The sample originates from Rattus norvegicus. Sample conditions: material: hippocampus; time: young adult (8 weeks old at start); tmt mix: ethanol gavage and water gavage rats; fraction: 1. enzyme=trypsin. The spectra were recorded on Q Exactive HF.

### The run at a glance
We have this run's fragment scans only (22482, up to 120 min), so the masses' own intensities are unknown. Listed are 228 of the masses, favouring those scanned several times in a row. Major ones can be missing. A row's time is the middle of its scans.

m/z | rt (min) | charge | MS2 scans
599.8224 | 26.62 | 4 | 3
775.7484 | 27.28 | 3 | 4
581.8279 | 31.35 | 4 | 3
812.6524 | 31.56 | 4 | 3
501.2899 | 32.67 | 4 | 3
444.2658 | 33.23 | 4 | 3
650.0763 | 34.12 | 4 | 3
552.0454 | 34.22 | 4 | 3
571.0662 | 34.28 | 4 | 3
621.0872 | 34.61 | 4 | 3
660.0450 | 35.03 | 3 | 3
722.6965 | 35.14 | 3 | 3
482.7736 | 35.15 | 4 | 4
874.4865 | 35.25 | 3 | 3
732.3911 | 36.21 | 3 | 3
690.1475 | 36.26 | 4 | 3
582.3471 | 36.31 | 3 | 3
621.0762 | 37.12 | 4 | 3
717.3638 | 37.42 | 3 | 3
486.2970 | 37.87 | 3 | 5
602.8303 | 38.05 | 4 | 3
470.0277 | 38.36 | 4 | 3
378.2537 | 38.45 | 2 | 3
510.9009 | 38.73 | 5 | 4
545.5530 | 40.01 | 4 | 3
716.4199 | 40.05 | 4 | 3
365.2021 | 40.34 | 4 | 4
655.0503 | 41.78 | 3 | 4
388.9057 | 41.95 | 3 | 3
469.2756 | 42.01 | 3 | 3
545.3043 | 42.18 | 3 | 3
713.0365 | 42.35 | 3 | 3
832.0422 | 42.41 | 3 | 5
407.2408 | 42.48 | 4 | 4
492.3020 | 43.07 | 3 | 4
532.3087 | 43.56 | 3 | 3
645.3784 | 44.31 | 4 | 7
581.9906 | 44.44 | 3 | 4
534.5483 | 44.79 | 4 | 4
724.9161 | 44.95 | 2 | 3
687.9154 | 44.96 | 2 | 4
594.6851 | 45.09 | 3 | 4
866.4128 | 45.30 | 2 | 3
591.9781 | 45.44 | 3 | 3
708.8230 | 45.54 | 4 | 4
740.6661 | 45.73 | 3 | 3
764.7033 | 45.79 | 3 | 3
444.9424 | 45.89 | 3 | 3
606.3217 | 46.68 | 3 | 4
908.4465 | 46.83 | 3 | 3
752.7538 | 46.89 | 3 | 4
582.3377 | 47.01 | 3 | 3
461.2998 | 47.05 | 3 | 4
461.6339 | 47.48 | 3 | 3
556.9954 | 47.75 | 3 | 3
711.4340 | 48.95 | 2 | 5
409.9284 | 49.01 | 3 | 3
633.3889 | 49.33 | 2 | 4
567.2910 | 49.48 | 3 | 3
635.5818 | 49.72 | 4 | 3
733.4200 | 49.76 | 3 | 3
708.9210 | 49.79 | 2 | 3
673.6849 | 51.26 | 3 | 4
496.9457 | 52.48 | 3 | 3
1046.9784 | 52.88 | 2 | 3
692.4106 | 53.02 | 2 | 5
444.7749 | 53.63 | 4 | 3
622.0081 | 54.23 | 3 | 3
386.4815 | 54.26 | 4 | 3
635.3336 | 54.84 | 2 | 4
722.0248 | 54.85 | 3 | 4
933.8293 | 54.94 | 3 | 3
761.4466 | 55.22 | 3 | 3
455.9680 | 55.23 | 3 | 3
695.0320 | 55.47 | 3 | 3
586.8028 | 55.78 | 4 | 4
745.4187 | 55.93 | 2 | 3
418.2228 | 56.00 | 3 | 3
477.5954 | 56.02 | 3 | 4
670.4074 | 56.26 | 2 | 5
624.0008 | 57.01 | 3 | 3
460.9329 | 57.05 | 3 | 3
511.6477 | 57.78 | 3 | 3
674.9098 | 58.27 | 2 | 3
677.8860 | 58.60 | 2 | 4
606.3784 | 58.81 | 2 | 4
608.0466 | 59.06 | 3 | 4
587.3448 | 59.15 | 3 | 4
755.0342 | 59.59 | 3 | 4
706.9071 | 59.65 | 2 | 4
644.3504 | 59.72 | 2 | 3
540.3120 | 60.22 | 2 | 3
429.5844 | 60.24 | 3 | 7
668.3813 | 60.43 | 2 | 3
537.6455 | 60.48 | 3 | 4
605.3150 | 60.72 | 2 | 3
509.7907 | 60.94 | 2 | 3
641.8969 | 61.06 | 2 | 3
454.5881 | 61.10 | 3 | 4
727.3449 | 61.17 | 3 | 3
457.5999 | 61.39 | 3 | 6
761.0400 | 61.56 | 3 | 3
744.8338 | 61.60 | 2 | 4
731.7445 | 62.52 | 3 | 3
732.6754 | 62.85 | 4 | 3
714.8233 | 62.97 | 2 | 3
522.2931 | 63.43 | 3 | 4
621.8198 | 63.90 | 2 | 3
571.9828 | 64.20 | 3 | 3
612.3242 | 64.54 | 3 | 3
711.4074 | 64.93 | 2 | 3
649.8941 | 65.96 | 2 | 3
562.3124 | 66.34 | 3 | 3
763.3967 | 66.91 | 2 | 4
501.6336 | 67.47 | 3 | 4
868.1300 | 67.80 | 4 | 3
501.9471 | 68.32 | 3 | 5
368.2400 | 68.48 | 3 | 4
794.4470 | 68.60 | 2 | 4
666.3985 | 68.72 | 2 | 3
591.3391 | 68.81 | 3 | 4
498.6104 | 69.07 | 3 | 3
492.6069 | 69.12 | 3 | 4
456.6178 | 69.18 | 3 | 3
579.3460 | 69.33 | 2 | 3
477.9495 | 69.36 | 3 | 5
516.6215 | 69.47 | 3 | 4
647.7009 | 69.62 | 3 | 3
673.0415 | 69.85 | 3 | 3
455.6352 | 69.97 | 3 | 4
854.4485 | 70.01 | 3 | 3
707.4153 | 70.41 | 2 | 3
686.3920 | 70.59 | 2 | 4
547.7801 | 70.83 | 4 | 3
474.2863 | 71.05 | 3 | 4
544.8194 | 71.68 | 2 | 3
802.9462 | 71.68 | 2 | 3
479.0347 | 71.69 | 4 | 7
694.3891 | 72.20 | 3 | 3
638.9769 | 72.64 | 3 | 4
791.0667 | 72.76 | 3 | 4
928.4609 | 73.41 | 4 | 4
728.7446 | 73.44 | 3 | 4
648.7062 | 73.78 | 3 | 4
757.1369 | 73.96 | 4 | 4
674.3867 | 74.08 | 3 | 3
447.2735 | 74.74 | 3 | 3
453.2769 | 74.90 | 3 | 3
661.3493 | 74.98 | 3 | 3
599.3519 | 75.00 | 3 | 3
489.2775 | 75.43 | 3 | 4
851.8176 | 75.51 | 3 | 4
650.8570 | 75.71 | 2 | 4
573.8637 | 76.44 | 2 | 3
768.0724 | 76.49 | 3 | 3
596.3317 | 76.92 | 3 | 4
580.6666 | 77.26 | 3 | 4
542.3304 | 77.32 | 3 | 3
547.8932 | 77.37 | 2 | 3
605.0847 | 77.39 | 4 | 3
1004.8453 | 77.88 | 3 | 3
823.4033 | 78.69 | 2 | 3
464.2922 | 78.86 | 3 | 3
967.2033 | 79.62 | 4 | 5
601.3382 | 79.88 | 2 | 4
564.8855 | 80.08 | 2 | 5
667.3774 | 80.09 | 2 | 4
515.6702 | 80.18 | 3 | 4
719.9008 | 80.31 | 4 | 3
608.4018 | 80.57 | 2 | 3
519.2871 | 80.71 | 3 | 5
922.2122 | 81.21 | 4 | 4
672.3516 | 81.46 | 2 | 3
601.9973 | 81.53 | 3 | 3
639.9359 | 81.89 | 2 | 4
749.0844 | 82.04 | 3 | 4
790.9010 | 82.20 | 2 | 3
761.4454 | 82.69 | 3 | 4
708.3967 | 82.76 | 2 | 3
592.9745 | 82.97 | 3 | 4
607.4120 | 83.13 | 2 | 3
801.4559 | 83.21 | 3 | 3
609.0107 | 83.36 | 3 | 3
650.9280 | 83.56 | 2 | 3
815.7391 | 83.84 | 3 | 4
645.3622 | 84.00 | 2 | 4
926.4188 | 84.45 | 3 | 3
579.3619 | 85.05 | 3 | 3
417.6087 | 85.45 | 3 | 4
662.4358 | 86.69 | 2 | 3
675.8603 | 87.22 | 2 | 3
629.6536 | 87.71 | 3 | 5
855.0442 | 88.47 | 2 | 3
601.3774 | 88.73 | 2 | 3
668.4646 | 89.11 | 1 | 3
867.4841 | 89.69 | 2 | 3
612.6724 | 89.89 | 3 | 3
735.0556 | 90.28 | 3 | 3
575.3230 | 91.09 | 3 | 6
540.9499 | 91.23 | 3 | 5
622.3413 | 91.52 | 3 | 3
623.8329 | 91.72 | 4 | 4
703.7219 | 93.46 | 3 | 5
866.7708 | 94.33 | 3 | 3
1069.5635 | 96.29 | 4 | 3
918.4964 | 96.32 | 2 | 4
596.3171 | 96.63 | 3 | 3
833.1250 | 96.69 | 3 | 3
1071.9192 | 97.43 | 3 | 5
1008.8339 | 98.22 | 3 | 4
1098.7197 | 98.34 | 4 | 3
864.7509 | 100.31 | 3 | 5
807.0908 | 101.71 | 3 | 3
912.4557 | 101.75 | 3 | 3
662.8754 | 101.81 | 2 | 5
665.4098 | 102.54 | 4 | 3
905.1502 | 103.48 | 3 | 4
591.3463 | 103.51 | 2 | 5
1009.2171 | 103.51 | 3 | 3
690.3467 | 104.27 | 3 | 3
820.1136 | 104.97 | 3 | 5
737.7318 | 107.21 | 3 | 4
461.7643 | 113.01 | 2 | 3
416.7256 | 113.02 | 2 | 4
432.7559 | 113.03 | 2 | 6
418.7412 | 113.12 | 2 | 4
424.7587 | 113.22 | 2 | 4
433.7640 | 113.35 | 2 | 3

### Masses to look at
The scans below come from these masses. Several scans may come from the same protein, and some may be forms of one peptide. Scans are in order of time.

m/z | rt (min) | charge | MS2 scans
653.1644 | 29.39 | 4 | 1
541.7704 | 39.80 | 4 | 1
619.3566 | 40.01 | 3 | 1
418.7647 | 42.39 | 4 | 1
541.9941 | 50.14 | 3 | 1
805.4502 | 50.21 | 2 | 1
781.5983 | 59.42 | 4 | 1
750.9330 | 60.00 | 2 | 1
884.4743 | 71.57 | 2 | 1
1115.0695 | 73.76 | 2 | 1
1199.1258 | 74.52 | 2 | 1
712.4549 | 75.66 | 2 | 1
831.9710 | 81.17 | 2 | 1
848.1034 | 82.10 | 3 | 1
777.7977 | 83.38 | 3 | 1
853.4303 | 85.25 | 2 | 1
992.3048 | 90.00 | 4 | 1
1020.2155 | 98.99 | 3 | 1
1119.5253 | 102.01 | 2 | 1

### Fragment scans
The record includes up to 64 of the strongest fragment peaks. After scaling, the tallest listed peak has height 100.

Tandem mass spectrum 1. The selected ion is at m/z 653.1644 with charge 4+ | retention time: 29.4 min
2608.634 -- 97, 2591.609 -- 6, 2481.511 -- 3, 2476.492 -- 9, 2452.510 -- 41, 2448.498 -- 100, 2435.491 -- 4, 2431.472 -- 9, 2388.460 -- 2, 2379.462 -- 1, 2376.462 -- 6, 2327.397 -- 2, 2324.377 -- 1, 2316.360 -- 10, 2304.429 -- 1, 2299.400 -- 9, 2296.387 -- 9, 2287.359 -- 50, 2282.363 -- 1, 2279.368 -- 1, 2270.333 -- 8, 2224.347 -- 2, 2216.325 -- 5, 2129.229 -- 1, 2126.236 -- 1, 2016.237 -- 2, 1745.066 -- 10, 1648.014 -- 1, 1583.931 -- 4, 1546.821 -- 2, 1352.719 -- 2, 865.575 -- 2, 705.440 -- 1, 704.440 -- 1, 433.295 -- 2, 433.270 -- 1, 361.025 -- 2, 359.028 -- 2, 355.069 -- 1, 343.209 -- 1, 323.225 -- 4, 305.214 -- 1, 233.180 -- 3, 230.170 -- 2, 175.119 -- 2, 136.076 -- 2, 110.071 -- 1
Sequences that fit: {"[+304.2071]-QK[+304.2071]PPQK[+304.2071]SK[+304.2071]QPAR": "90%"}
What each peak is: 175.119 -> y1, 305.214 -> cleaved tag, 343.209 -> y3, 433.270 -> b1, 433.295 -> b2^2, 865.575 -> b2, 1648.014 -> y9, 1745.066 -> y10

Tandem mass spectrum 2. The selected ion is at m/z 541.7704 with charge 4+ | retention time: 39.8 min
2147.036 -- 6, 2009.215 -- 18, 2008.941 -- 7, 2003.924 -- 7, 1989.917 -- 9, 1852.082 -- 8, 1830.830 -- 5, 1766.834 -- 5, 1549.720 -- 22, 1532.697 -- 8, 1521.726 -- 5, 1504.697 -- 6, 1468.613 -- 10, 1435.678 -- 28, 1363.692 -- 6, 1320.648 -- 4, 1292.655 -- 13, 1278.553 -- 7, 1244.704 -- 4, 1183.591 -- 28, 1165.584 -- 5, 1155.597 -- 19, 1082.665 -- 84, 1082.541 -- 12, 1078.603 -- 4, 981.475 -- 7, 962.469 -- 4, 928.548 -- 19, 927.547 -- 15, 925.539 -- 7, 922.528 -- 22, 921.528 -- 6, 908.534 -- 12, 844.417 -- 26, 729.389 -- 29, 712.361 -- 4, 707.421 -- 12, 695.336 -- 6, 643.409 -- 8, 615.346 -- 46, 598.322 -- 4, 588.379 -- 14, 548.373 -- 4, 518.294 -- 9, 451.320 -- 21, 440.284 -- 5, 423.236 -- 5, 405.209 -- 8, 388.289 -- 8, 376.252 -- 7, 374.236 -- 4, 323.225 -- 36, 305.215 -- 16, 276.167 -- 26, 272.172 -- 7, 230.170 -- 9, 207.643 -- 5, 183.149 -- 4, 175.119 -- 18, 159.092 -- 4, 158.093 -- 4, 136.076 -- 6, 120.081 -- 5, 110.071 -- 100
Sequences that fit: no confident match

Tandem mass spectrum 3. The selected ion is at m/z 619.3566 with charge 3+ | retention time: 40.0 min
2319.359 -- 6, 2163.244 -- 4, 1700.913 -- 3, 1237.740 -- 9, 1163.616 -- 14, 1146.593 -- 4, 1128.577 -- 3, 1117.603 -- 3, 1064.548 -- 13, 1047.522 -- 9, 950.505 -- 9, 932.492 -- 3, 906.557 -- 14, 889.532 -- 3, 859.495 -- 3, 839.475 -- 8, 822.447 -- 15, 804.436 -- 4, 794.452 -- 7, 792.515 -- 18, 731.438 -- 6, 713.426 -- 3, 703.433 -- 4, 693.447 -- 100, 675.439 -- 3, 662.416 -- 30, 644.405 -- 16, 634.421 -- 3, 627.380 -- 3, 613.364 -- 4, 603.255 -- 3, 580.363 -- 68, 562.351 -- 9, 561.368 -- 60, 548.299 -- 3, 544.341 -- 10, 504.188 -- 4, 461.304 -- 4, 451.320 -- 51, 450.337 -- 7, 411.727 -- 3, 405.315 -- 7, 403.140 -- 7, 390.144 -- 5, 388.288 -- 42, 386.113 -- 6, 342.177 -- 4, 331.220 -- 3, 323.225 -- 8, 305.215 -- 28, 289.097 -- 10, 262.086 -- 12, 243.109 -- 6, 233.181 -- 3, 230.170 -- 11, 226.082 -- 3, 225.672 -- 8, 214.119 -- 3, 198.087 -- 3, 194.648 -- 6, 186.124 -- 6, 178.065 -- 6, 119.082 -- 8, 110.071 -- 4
Sequences that fit: {"K[+304.2071]QTC[+57.0215]QNVLEK[+304.2071]": "95%", "[+304.2071]-KQTC[+57.0215]QNVLEK[+304.2071]": "5%"}
Same sequence; the site is what is uncertain.
What each peak is (top candidate): 186.124 -> internal NV-28, 214.119 -> internal NV, 243.109 -> internal QN, 262.086 -> internal TC[+57.0215], 289.097 -> internal C[+57.0215]Q, 305.215 -> cleaved tag, 342.177 -> internal QNV, 390.144 -> internal QTC[+57.0215], 403.140 -> internal C[+57.0215]QN, 405.315 -> a1, 411.727 -> b4^2, 451.320 -> y1, 504.188 -> internal TC[+57.0215]QN, 544.341 -> b2-17, 561.368 -> b2, 562.351 -> y2-18, 580.363 -> y2, 634.421 -> a3, 644.405 -> b3-18, 662.416 -> b3, 675.439 -> y3-18, 693.447 -> y3, 792.515 -> y4, 794.452 -> a4, 804.436 -> b4-18, 822.447 -> b4, 889.532 -> y5-17, 906.557 -> y5, 932.492 -> b5-18, 950.505 -> b5, 1047.522 -> b6-17, 1064.548 -> b6, 1146.593 -> b7-17, 1163.616 -> b7

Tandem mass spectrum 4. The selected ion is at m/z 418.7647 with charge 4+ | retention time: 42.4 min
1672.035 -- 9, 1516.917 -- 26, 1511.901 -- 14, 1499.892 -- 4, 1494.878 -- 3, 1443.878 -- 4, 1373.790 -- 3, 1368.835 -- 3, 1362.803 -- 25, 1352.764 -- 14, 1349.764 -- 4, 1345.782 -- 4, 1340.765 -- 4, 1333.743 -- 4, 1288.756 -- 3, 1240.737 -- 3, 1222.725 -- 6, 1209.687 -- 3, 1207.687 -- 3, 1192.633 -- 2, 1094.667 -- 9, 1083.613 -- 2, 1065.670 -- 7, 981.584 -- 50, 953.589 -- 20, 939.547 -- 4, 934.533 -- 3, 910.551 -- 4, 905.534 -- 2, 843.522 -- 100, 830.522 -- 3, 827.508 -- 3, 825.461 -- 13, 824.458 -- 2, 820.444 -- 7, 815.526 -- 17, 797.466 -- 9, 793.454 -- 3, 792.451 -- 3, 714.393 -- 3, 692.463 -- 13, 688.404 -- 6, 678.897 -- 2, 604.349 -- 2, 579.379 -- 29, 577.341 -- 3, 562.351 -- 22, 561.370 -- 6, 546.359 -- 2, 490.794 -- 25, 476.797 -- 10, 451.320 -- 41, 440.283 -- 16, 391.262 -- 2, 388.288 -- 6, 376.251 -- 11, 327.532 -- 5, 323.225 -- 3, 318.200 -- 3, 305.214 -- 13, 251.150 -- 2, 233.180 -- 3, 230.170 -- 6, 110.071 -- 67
Sequences that fit: {"EK[+304.2071]YVRLQK[+304.2071]": "95%"}
What each peak is: 305.214 -> cleaved tag, 327.532 -> b5^3, 451.320 -> y1, 490.794 -> b5^2, 561.370 -> y2-18, 562.351 -> b2, 579.379 -> y2, 692.463 -> y3, 1672.035 -> parent

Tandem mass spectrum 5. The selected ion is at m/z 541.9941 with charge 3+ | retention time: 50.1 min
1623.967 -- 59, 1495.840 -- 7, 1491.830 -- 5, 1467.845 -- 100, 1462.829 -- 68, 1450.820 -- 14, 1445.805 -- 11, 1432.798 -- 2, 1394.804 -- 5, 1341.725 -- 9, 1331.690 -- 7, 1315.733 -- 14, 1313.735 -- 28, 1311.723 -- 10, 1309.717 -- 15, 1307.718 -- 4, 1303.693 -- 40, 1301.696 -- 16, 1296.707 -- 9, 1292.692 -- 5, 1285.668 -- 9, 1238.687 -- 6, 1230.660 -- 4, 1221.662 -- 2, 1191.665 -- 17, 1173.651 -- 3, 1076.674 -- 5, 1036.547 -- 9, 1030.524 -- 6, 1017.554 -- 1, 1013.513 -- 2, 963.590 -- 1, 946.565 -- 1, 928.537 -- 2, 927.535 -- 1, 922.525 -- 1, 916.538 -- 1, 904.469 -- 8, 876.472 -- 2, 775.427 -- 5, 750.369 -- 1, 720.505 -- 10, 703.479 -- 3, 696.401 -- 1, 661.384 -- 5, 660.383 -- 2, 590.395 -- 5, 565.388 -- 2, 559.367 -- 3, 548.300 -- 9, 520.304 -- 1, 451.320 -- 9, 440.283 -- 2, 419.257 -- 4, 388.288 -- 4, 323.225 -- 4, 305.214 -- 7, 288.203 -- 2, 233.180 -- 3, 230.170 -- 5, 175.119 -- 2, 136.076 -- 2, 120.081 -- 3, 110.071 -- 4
Sequences that fit: {"[+304.2071]-NELNELRK[+304.2071]": "90%"}
What each peak is: 305.214 -> cleaved tag, 419.257 -> b1, 451.320 -> y1, 520.304 -> a2, 548.300 -> b2, 590.395 -> y2-17, 661.384 -> b3, 703.479 -> y3-17, 720.505 -> y3, 775.427 -> b4, 876.472 -> a5, 904.469 -> b5, 946.565 -> y5-17, 963.590 -> y5, 1017.554 -> b6, 1076.674 -> y6, 1173.651 -> b7, 1623.967 -> parent

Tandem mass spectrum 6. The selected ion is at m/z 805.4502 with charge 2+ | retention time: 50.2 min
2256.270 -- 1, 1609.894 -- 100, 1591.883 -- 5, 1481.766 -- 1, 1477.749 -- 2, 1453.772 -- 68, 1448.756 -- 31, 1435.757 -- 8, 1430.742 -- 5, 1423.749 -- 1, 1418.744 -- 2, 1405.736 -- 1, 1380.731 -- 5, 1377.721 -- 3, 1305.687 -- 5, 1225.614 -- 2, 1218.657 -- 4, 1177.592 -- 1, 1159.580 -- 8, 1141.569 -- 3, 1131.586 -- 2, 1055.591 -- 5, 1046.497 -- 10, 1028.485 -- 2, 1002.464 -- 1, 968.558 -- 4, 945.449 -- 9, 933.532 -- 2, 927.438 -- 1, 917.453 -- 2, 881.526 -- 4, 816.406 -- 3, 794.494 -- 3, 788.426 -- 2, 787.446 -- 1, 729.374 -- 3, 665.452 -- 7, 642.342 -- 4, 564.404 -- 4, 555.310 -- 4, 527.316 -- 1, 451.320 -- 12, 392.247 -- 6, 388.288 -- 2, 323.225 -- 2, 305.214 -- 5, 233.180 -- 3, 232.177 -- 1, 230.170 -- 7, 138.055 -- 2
Sequences that fit: {"[+304.2071]-SYSSSETLK[+304.2071]": "99%"}
What each peak is: 305.214 -> cleaved tag, 392.247 -> b1, 451.320 -> y1, 527.316 -> a2, 555.310 -> b2, 564.404 -> y2, 642.342 -> b3, 665.452 -> y3, 729.374 -> b4, 794.494 -> y4, 816.406 -> b5, 881.526 -> y5, 917.453 -> a6, 927.438 -> b6-18, 945.449 -> b6, 968.558 -> y6, 1028.485 -> b7-18, 1046.497 -> b7, 1055.591 -> y7, 1131.586 -> a8, 1141.569 -> b8-18, 1159.580 -> b8, 1218.657 -> y8, 1609.894 -> parent

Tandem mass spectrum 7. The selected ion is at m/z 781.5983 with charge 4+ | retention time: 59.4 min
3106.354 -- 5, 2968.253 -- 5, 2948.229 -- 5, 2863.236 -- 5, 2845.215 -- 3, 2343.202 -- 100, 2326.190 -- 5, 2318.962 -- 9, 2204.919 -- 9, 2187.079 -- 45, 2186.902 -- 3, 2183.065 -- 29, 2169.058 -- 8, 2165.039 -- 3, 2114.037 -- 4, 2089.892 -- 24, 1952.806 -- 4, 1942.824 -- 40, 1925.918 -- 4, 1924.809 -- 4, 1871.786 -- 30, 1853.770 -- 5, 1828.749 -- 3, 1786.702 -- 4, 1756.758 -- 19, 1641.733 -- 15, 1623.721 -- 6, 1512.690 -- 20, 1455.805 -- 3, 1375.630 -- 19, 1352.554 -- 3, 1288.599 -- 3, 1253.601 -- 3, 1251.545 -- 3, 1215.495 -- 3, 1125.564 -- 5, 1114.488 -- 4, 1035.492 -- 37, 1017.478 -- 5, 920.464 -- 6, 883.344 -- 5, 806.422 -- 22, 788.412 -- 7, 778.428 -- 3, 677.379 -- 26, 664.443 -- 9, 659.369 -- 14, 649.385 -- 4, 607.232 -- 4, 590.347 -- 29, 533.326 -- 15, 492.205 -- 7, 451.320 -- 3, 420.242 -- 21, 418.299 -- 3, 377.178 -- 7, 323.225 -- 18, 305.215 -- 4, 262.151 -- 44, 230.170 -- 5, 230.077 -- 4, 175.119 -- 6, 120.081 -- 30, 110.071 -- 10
Sequences that fit: not identified

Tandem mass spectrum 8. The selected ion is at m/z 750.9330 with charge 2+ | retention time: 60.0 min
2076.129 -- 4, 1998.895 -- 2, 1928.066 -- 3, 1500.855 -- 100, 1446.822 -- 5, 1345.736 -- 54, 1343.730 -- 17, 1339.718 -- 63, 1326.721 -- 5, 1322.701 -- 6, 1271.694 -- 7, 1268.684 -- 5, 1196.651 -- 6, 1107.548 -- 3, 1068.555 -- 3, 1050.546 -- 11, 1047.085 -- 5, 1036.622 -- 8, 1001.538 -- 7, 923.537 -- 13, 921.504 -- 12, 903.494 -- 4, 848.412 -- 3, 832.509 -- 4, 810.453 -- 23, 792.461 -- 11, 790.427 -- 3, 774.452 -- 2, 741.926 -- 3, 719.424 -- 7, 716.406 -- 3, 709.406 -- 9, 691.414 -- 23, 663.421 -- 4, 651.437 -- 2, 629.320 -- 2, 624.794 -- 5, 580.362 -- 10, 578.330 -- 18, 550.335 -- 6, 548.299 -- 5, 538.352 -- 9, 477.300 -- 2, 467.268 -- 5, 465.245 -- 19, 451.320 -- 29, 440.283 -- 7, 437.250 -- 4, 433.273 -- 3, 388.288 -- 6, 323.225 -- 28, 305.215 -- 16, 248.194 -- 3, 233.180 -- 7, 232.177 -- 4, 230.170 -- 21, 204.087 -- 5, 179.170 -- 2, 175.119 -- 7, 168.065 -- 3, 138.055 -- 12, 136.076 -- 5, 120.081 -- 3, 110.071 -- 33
Sequences that fit: {"[+304.2071]-C[+57.0215]IITEEK[+304.2071]": "99%"}
What each peak is: 305.215 -> cleaved tag, 437.250 -> a1, 451.320 -> y1, 465.245 -> b1, 550.335 -> a2, 578.330 -> b2, 580.362 -> y2, 663.421 -> a3, 691.414 -> b3, 709.406 -> y3, 741.926 -> parent-18^2, 774.452 -> b4-18, 792.461 -> b4, 810.453 -> y4, 903.494 -> b5-18, 921.504 -> b5, 923.537 -> y5, 1036.622 -> y6, 1050.546 -> b6, 1500.855 -> parent

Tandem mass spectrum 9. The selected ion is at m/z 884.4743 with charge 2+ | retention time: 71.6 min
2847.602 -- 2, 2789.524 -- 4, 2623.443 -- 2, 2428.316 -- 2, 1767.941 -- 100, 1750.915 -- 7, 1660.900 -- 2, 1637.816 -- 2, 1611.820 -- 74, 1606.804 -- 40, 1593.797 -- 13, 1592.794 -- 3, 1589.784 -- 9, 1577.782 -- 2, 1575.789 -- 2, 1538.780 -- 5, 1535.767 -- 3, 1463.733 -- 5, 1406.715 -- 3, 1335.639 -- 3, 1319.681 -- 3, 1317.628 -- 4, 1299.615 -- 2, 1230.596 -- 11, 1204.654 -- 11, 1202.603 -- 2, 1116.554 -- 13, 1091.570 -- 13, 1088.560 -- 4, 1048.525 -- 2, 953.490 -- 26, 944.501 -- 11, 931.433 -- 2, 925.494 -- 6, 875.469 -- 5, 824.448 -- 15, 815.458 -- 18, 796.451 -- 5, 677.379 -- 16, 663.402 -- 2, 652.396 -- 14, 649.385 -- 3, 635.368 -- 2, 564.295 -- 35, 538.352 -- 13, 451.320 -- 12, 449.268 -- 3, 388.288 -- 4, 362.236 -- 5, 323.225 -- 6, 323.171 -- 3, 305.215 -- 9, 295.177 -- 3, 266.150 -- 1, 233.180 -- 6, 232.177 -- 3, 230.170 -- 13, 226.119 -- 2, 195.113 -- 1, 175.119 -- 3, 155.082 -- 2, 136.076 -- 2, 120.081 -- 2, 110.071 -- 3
Sequences that fit: {"[+304.2071]-GSDIFEYNSK[+304.2071]": "99%"}
What each peak is: 120.081 -> imm(F), 136.076 -> imm(Y), 305.215 -> cleaved tag, 362.236 -> b1, 449.268 -> b2, 451.320 -> y1, 538.352 -> y2, 564.295 -> b3, 635.368 -> y3-17, 649.385 -> a4, 652.396 -> y3, 677.379 -> b4, 796.451 -> a5, 815.458 -> y4, 824.448 -> b5, 875.469 -> parent-18^2, 925.494 -> a6, 944.501 -> y5, 953.490 -> b6, 1088.560 -> a7, 1091.570 -> y6, 1116.554 -> b7, 1202.603 -> a8, 1204.654 -> y7, 1230.596 -> b8, 1299.615 -> b9-18, 1317.628 -> b9, 1319.681 -> y8, 1406.715 -> y9, 1767.941 -> parent

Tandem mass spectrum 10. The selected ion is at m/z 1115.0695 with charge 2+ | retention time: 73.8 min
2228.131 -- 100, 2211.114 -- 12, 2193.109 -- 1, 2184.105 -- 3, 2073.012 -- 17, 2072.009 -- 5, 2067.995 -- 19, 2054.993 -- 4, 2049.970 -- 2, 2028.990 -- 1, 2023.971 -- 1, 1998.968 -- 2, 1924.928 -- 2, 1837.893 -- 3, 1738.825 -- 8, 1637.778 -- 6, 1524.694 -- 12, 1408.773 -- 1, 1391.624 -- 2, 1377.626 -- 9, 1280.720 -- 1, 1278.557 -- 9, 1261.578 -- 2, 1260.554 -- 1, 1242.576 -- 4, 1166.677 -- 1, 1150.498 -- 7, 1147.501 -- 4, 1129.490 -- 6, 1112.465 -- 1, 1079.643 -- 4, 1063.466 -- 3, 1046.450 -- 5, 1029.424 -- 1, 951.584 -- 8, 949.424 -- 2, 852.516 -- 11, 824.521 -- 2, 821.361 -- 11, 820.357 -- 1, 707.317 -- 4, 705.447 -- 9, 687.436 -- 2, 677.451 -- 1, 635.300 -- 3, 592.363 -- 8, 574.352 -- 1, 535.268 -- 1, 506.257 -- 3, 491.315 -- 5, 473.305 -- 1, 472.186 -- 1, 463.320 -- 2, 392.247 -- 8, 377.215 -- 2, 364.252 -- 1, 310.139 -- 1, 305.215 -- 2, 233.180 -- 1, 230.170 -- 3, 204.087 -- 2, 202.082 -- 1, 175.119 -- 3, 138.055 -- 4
Sequences that fit: {"[+304.2071]-SVTLFVQSNQGEEETTR": "99%"}
What each peak is: 175.119 -> y1, 202.082 -> internal SN, 305.215 -> cleaved tag, 364.252 -> a1, 377.215 -> y3, 392.247 -> b1, 463.320 -> a2, 473.305 -> b2-18, 491.315 -> b2, 506.257 -> y4, 574.352 -> b3-18, 592.363 -> b3, 635.300 -> y5, 677.451 -> a4, 687.436 -> b4-18, 705.447 -> b4, 821.361 -> y7, 824.521 -> a5, 852.516 -> b5, 949.424 -> y8, 951.584 -> b6, 1063.466 -> y9, 1079.643 -> b7, 1150.498 -> y10, 1166.677 -> b8, 1260.554 -> y11-18, 1278.557 -> y11, 1280.720 -> b9, 1377.626 -> y12, 1408.773 -> b10, 1524.694 -> y13, 1637.778 -> y14, 1738.825 -> y15, 1837.893 -> y16

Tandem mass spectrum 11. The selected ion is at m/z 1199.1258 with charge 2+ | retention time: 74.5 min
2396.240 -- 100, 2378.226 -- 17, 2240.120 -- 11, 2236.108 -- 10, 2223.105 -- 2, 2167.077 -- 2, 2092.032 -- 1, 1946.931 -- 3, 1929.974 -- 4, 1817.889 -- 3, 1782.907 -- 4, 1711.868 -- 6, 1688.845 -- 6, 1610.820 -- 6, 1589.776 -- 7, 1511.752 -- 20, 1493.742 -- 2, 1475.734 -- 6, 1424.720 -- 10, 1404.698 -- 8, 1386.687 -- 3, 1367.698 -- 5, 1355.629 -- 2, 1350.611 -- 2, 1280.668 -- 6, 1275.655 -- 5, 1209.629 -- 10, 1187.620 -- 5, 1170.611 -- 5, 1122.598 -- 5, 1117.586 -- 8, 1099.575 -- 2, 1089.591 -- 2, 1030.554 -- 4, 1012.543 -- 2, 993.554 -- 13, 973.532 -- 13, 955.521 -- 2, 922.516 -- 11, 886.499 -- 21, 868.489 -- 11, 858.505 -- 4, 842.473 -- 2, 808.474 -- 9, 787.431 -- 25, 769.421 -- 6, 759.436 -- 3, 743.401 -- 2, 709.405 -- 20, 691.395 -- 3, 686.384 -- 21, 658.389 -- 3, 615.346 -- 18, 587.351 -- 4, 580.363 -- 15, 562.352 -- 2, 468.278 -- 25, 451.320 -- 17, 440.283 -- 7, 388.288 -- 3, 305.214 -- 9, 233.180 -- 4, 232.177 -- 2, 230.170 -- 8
Sequences that fit: {"[+304.2071]-YFATVSGSASEANVEEK[+304.2071]": "99%"}
What each peak is: 305.214 -> cleaved tag, 440.283 -> a1, 451.320 -> y1, 468.278 -> b1, 562.352 -> y2-18, 580.363 -> y2, 587.351 -> a2, 615.346 -> b2, 658.389 -> a3, 686.384 -> b3, 691.395 -> y3-18, 709.405 -> y3, 759.436 -> a4, 769.421 -> b4-18, 787.431 -> b4, 808.474 -> y4, 858.505 -> a5, 868.489 -> b5-18, 886.499 -> b5, 922.516 -> y5, 955.521 -> b6-18, 973.532 -> b6, 993.554 -> y6, 1012.543 -> b7-18, 1030.554 -> b7, 1089.591 -> a8, 1099.575 -> b8-18, 1117.586 -> b8, 1122.598 -> y7, 1170.611 -> b9-18, 1209.629 -> y8, 1275.655 -> b10, 1280.668 -> y9, 1367.698 -> y10, 1386.687 -> b11-18, 1404.698 -> b11, 1424.720 -> y11, 1475.734 -> b12, 1493.742 -> y12-18, 1511.752 -> y12, 1589.776 -> b13, 1610.820 -> y13, 1688.845 -> b14, 1711.868 -> y14, 1782.907 -> y15, 1817.889 -> b15, 1929.974 -> y16, 1946.931 -> b16

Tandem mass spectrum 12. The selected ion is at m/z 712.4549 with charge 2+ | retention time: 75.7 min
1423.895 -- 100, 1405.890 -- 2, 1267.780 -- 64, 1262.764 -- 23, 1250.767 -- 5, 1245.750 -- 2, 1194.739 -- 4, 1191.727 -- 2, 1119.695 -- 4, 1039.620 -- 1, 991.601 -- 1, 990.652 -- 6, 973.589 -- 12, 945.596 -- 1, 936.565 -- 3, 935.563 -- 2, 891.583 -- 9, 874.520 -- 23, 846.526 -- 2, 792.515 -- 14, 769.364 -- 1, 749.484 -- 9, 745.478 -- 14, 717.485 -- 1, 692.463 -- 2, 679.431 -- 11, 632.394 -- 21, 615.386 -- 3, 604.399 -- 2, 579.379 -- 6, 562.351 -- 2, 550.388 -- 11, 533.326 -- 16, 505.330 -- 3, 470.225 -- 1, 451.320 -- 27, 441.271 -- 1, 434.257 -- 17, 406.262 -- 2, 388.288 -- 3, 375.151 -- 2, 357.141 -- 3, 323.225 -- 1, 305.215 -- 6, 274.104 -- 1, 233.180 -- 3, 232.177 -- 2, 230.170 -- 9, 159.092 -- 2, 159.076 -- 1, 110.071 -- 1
Sequences that fit: {"[+304.2071]-EVVLEVK[+304.2071]": "99%"}
What each peak is: 305.215 -> cleaved tag, 406.262 -> a1, 434.257 -> b1, 441.271 -> internal VVLE, 451.320 -> y1, 505.330 -> a2, 533.326 -> b2, 550.388 -> y2, 604.399 -> a3, 632.394 -> b3, 679.431 -> y3, 717.485 -> a4, 745.478 -> b4, 792.515 -> y4, 846.526 -> a5, 874.520 -> b5, 891.583 -> y5, 945.596 -> a6, 973.589 -> b6, 990.652 -> y6, 1423.895 -> parent

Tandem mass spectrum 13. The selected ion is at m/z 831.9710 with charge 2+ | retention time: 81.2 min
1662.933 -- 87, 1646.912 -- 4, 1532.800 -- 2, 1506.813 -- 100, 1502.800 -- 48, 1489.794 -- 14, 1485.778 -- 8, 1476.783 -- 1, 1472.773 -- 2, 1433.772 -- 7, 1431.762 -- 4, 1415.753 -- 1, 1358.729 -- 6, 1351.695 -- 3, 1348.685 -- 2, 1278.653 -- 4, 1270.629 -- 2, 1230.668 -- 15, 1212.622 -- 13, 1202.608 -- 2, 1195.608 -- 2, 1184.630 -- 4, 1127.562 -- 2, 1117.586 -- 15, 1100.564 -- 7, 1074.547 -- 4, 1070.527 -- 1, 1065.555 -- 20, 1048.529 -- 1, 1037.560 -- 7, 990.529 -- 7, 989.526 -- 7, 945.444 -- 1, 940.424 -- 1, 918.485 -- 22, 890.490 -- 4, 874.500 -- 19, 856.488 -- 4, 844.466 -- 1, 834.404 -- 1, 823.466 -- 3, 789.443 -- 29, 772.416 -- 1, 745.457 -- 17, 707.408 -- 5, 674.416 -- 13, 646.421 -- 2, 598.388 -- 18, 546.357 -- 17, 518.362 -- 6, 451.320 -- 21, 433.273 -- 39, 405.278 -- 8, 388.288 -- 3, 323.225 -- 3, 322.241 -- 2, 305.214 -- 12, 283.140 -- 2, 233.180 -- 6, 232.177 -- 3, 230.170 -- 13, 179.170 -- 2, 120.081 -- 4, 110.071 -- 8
Sequences that fit: {"[+304.2071]-QIQDEFFK[+304.2071]": "99%"}
What each peak is: 120.081 -> imm(F), 305.214 -> cleaved tag, 405.278 -> a1, 433.273 -> b1, 451.320 -> y1, 518.362 -> a2, 546.357 -> b2, 598.388 -> y2, 646.421 -> a3, 674.416 -> b3, 745.457 -> y3, 772.416 -> b4-17, 789.443 -> b4, 856.488 -> y4-18, 874.500 -> y4, 890.490 -> a5, 918.485 -> b5, 989.526 -> y5, 990.529 -> y5 13C, 1037.560 -> a6, 1048.529 -> b6-17, 1065.555 -> b6, 1100.564 -> y6-17, 1117.586 -> y6, 1184.630 -> a7, 1212.622 -> b7, 1230.668 -> y7, 1662.933 -> parent

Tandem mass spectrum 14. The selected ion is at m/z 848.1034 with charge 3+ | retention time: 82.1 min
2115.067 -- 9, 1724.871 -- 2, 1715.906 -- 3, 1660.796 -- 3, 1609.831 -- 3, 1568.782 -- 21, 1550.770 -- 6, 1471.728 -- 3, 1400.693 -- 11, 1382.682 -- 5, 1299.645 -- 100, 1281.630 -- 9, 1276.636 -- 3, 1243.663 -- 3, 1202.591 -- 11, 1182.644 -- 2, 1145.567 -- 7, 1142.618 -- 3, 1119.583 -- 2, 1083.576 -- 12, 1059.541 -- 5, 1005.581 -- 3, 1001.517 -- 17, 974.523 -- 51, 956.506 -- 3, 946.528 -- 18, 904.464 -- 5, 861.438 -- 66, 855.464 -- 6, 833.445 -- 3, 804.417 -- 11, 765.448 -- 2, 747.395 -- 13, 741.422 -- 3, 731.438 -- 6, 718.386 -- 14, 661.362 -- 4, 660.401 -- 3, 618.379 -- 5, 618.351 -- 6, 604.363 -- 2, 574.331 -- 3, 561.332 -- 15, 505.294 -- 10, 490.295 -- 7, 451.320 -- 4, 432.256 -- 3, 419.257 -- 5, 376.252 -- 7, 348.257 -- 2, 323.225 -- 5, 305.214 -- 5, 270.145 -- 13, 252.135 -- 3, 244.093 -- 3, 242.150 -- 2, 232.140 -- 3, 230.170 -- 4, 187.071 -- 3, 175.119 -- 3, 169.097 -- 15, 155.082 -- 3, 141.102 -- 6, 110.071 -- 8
Sequences that fit: {"[+304.2071]-NAAGEGGLPATPGSGPWGSAASLGR": "99%"}
What each peak is: 141.102 -> internal PA-28, 155.082 -> internal PG, 169.097 -> internal PA, 175.119 -> y1, 187.071 -> internal GE, 232.140 -> y2, 244.093 -> internal GEG, 252.135 -> internal PAT-18, 270.145 -> internal PAT, 305.214 -> cleaved tag, 419.257 -> b1, 432.256 -> y4, 490.295 -> b2, 561.332 -> b3, 574.331 -> y6, 618.351 -> b4, 661.362 -> y7, 718.386 -> y8, 747.395 -> b5, 804.417 -> b6, 833.445 -> a7, 861.438 -> b7, 904.464 -> y9, 946.528 -> a8, 956.506 -> b8-18, 974.523 -> b8, 1001.517 -> y10, 1142.618 -> b10, 1145.567 -> y12, 1202.591 -> y13, 1243.663 -> b11, 1281.630 -> y14-18, 1299.645 -> y14, 1382.682 -> y15-18, 1400.693 -> y15, 1471.728 -> y16, 1550.770 -> y17-18, 1568.782 -> y17

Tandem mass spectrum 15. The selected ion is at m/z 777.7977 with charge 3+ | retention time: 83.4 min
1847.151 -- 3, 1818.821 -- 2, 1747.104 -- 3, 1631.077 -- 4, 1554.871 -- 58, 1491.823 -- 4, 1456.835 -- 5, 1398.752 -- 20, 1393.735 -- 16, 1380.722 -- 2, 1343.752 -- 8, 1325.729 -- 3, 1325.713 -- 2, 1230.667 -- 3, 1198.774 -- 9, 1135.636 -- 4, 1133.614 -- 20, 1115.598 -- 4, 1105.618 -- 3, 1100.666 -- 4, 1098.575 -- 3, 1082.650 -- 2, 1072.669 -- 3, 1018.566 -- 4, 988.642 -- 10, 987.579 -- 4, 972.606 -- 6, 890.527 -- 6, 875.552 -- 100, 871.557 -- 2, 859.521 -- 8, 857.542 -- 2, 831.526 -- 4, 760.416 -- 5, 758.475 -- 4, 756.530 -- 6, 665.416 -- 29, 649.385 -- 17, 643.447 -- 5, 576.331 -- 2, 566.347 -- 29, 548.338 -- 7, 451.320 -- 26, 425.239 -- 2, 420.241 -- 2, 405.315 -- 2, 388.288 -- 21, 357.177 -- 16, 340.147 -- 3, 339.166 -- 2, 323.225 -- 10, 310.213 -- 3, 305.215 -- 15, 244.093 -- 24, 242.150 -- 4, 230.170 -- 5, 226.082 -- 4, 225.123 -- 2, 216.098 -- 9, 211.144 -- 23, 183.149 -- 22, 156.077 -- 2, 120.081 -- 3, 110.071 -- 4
Sequences that fit: {"NELQTDK[+304.2071]PIIPLVDK[+304.2071]": "99%"}
What each peak is: 183.149 -> internal PI-28, 211.144 -> internal PI, 216.098 -> a2, 226.082 -> b2-18, 242.150 -> internal LQ, 244.093 -> b2, 305.215 -> cleaved tag, 310.213 -> internal PLV, 339.166 -> b3-18, 340.147 -> b3-17, 357.177 -> b3, 425.239 -> internal PLVD, 451.320 -> y1, 548.338 -> y2-18, 566.347 -> y2, 643.447 -> internal K[+304.2071]PI, 649.385 -> internal TDK[+304.2071], 665.416 -> y3, 756.530 -> internal K[+304.2071]PII, 758.475 -> internal DK[+304.2071]PI, 857.542 -> y5-18, 875.552 -> y5, 988.642 -> y6, 1100.666 -> y14-17^2, 1105.618 -> a7, 1115.598 -> b7-18, 1133.614 -> b7, 1198.774 -> y8, 1230.667 -> b8, 1325.729 -> b9-18, 1343.752 -> b9, 1456.835 -> b10, 1631.077 -> y9, 1847.151 -> y11

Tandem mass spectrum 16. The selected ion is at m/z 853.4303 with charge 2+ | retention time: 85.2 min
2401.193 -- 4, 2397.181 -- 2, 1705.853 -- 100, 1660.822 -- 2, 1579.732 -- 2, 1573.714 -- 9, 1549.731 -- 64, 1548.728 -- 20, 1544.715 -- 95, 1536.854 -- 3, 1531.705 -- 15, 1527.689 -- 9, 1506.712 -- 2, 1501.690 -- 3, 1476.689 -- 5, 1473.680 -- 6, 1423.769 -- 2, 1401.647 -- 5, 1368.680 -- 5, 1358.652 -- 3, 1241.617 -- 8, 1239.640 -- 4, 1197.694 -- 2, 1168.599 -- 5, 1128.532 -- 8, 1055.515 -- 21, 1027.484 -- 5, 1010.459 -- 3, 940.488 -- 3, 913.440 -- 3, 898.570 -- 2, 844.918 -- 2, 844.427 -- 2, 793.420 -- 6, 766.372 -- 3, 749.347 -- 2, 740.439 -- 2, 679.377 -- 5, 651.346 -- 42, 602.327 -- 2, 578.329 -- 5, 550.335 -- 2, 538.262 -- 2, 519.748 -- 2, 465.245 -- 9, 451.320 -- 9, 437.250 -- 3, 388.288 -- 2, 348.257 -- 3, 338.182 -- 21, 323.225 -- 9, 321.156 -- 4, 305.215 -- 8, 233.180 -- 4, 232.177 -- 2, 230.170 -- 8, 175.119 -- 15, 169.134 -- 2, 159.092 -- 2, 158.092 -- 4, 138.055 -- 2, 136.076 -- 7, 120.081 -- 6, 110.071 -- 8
Sequences that fit: {"[+304.2071]-C[+57.0215]LTNFDLAEYR": "99%"}
What each peak is: 120.081 -> imm(F), 136.076 -> imm(Y), 158.092 -> y1-17, 175.119 -> y1, 305.215 -> cleaved tag, 321.156 -> y2-17, 338.182 -> y2, 437.250 -> a1, 465.245 -> b1, 538.262 -> y4, 550.335 -> a2, 578.329 -> b2, 651.346 -> y5, 679.377 -> b3, 749.347 -> y6-17, 766.372 -> y6, 793.420 -> b4, 844.427 -> parent-18^2, 844.918 -> parent-17^2, 913.440 -> y7, 940.488 -> b5, 1010.459 -> y8-17, 1027.484 -> y8, 1055.515 -> b6, 1128.532 -> y9, 1168.599 -> b7, 1239.640 -> b8, 1241.617 -> y10, 1368.680 -> b9, 1705.853 -> parent

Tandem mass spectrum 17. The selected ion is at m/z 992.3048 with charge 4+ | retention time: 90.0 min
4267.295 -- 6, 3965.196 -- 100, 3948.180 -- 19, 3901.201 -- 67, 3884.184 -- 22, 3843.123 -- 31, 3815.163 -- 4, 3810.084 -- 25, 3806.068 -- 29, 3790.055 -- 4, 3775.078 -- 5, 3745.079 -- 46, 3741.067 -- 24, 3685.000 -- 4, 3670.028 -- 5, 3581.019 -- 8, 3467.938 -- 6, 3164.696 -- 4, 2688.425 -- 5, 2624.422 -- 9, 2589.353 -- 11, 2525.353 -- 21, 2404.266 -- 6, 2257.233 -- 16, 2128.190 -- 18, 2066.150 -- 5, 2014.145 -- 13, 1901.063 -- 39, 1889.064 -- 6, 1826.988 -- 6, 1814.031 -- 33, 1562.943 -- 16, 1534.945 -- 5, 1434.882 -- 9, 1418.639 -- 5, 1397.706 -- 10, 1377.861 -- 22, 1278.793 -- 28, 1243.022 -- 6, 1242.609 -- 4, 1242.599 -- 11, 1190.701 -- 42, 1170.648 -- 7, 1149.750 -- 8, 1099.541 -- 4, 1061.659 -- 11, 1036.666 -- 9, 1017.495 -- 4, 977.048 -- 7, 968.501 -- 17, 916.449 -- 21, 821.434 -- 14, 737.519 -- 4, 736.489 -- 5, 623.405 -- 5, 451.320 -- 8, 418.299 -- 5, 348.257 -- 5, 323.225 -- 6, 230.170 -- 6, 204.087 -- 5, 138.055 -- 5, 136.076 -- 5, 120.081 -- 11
Sequences that fit: {"[+304.2071]-K[+304.2071]IGELEVGQM[+15.9949]ENISPGQIIDEPIRPVNIPR": "99%"}
What each peak is: 737.519 -> b1, 1036.666 -> b4, 1061.659 -> y9, 1149.750 -> b5, 1190.701 -> y10, 1278.793 -> b6, 1377.861 -> b7, 1434.882 -> b8, 1534.945 -> a9, 1562.943 -> b9, 1814.031 -> y16, 1889.064 -> b12-64, 1901.063 -> y17, 2014.145 -> y18, 2066.150 -> b13, 2128.190 -> y19, 2257.233 -> y20, 2404.266 -> y21, 2525.353 -> y23-64, 2589.353 -> y23, 2624.422 -> y24-64, 2688.425 -> y24, 3467.938 -> b26, 3775.078 -> b29-17

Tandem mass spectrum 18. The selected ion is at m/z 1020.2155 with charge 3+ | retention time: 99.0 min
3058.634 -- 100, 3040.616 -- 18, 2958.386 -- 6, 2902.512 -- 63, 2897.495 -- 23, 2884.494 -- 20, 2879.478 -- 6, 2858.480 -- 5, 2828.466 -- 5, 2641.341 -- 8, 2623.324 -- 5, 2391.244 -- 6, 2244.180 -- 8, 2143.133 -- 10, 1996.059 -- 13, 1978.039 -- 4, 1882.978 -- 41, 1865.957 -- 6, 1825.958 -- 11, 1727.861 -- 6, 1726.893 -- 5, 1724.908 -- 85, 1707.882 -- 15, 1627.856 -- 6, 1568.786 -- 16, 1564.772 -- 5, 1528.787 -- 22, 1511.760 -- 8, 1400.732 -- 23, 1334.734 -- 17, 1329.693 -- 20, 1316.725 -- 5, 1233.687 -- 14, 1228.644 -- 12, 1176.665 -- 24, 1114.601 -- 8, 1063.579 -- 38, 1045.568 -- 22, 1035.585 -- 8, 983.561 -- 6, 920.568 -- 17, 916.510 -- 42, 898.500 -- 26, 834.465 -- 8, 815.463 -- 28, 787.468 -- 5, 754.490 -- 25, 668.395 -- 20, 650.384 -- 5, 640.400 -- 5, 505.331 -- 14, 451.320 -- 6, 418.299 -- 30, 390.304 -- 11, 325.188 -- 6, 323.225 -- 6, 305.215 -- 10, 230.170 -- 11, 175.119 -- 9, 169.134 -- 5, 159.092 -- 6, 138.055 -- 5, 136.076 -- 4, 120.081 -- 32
Sequences that fit: {"[+304.2071]-ISYFTFIGTPVQATNMNDFK[+304.2071]R": "99%"}
What each peak is: 120.081 -> imm(F), 136.076 -> imm(Y), 175.119 -> y1, 305.215 -> cleaved tag, 325.188 -> internal PVQ, 390.304 -> a1, 418.299 -> b1, 505.331 -> b2, 640.400 -> a3, 650.384 -> b3-18, 668.395 -> b3, 754.490 -> y3, 787.468 -> a4, 815.463 -> b4, 898.500 -> b5-18, 916.510 -> b5, 983.561 -> y5, 1035.585 -> a6, 1045.568 -> b6-18, 1063.579 -> b6, 1114.601 -> y6, 1176.665 -> b7, 1228.644 -> y7, 1233.687 -> b8, 1316.725 -> b9-18, 1329.693 -> y8, 1334.734 -> b9, 1400.732 -> y9, 1511.760 -> y10-17, 1528.787 -> y10, 1627.856 -> y11, 1707.882 -> y12-17, 1724.908 -> y12, 1825.958 -> y13, 1865.957 -> y14-17, 1882.978 -> y14, 1978.039 -> y15-18, 1996.059 -> y15, 2143.133 -> y16, 2244.180 -> y17, 2391.244 -> y18, 2623.324 -> y20-18, 2641.341 -> y20, 3058.634 -> parent

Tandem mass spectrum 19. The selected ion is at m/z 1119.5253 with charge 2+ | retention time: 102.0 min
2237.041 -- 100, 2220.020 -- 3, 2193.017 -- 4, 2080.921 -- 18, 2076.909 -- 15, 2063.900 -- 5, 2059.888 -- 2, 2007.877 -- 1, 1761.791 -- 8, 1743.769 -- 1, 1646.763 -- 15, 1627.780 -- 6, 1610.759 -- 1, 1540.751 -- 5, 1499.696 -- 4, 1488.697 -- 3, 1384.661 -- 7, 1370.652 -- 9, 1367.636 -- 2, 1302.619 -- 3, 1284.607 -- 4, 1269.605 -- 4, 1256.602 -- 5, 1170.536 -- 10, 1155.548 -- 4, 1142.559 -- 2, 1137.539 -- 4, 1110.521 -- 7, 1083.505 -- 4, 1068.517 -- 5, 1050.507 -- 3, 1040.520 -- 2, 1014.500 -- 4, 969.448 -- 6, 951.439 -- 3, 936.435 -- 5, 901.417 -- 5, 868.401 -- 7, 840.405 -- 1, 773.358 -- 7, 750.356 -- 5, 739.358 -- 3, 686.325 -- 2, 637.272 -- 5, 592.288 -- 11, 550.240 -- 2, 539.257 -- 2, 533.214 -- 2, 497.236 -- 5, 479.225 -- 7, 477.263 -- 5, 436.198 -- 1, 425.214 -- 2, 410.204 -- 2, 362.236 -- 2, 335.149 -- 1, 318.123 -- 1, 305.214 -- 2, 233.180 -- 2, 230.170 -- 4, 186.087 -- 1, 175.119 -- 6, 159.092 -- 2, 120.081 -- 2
Sequences that fit: {"[+304.2071]-GDDFETVSFWLSNTC[+57.0215]R": "99%"}
What each peak is: 120.081 -> imm(F), 159.092 -> imm(W), 175.119 -> y1, 305.214 -> cleaved tag, 318.123 -> y2-17, 335.149 -> y2, 362.236 -> b1, 436.198 -> y3, 477.263 -> b2, 533.214 -> y4-17, 550.240 -> y4, 592.288 -> b3, 637.272 -> y5, 739.358 -> b4, 750.356 -> y6, 840.405 -> a5, 868.401 -> b5, 936.435 -> y7, 951.439 -> b6-18, 969.448 -> b6, 1040.520 -> a7, 1050.507 -> b7-18, 1068.517 -> b7, 1083.505 -> y8, 1110.521 -> parent-18^2, 1137.539 -> b8-18, 1155.548 -> b8, 1170.536 -> y9, 1269.605 -> y10, 1284.607 -> b9-18, 1302.619 -> b9, 1370.652 -> y11, 1488.697 -> b10, 1499.696 -> y12, 1646.763 -> y13, 1743.769 -> y14-18, 1761.791 -> y14

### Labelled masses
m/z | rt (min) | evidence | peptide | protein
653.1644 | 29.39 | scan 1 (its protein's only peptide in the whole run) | [+304.2071]-QK[+304.2071]PPQK[+304.2071]SK[+304.2071]QPAR | Mobp (rests on one peptide)
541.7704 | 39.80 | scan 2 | unlabelled | -
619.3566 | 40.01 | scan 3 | K[+304.2071]QTC[+57.0215]QNVLEK[+304.2071] (site uncertain) | Myo5a
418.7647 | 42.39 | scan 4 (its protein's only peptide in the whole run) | EK[+304.2071]YVRLQK[+304.2071] | Nek1 (rests on one peptide)
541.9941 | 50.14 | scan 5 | [+304.2071]-NELNELRK[+304.2071] | Myo5a
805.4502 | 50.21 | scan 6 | [+304.2071]-SYSSSETLK[+304.2071] | Tenm2
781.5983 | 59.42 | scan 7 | unlabelled | -
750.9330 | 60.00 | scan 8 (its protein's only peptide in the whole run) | [+304.2071]-C[+57.0215]IITEEK[+304.2071] | Vps39 (rests on one peptide)
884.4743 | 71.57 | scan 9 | [+304.2071]-GSDIFEYNSK[+304.2071] | Tenm2
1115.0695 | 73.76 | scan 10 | [+304.2071]-SVTLFVQSNQGEEETTR | Txnl1
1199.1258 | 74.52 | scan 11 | [+304.2071]-YFATVSGSASEANVEEK[+304.2071] | Myo5a
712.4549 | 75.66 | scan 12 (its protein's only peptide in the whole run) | [+304.2071]-EVVLEVK[+304.2071] | Snta1 (rests on one peptide)
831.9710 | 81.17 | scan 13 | [+304.2071]-QIQDEFFK[+304.2071] | Armt1
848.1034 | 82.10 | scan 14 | [+304.2071]-NAAGEGGLPATPGSGPWGSAASLGR | Prrt3
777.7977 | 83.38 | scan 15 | NELQTDK[+304.2071]PIIPLVDK[+304.2071] | Armt1
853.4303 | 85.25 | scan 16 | [+304.2071]-C[+57.0215]LTNFDLAEYR | Myo5a
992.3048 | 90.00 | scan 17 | [+304.2071]-K[+304.2071]IGELEVGQM[+15.9949]ENISPGQIIDEPIRPVNIPR | Myo5a
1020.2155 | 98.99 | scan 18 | [+304.2071]-ISYFTFIGTPVQATNMNDFK[+304.2071]R | Txnl1
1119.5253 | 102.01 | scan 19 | [+304.2071]-GDDFETVSFWLSNTC[+57.0215]R | Myo5a

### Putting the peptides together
- Scans 3, 5, 11, 16, 17 and 19: 6 peptides of Unconventional myosin-Va (Myo5a, Q9QYF3). These scans cover residues 179-195, 724-733, 1220-1227, 1412-1441, 1521-1536 and 1562-1572 of its 1828 residues.
- Scans 6 and 9: 2 peptides of Teneurin-2 (Tenm2, Q9R1K2). These scans cover residues 39-47 and 2274-2283 of its 2774 residues.
- Scans 10 and 18: 2 peptides of Thioredoxin-like protein 1 (Txnl1, Q920J4). These scans cover residues 243-280 of its 289 residues.
- Scans 13 and 15: 2 peptides of Damage-control phosphatase ARMT1 (Armt1, Q6AYT5). These scans cover residues 67-81 and 175-182 of its 439 residues.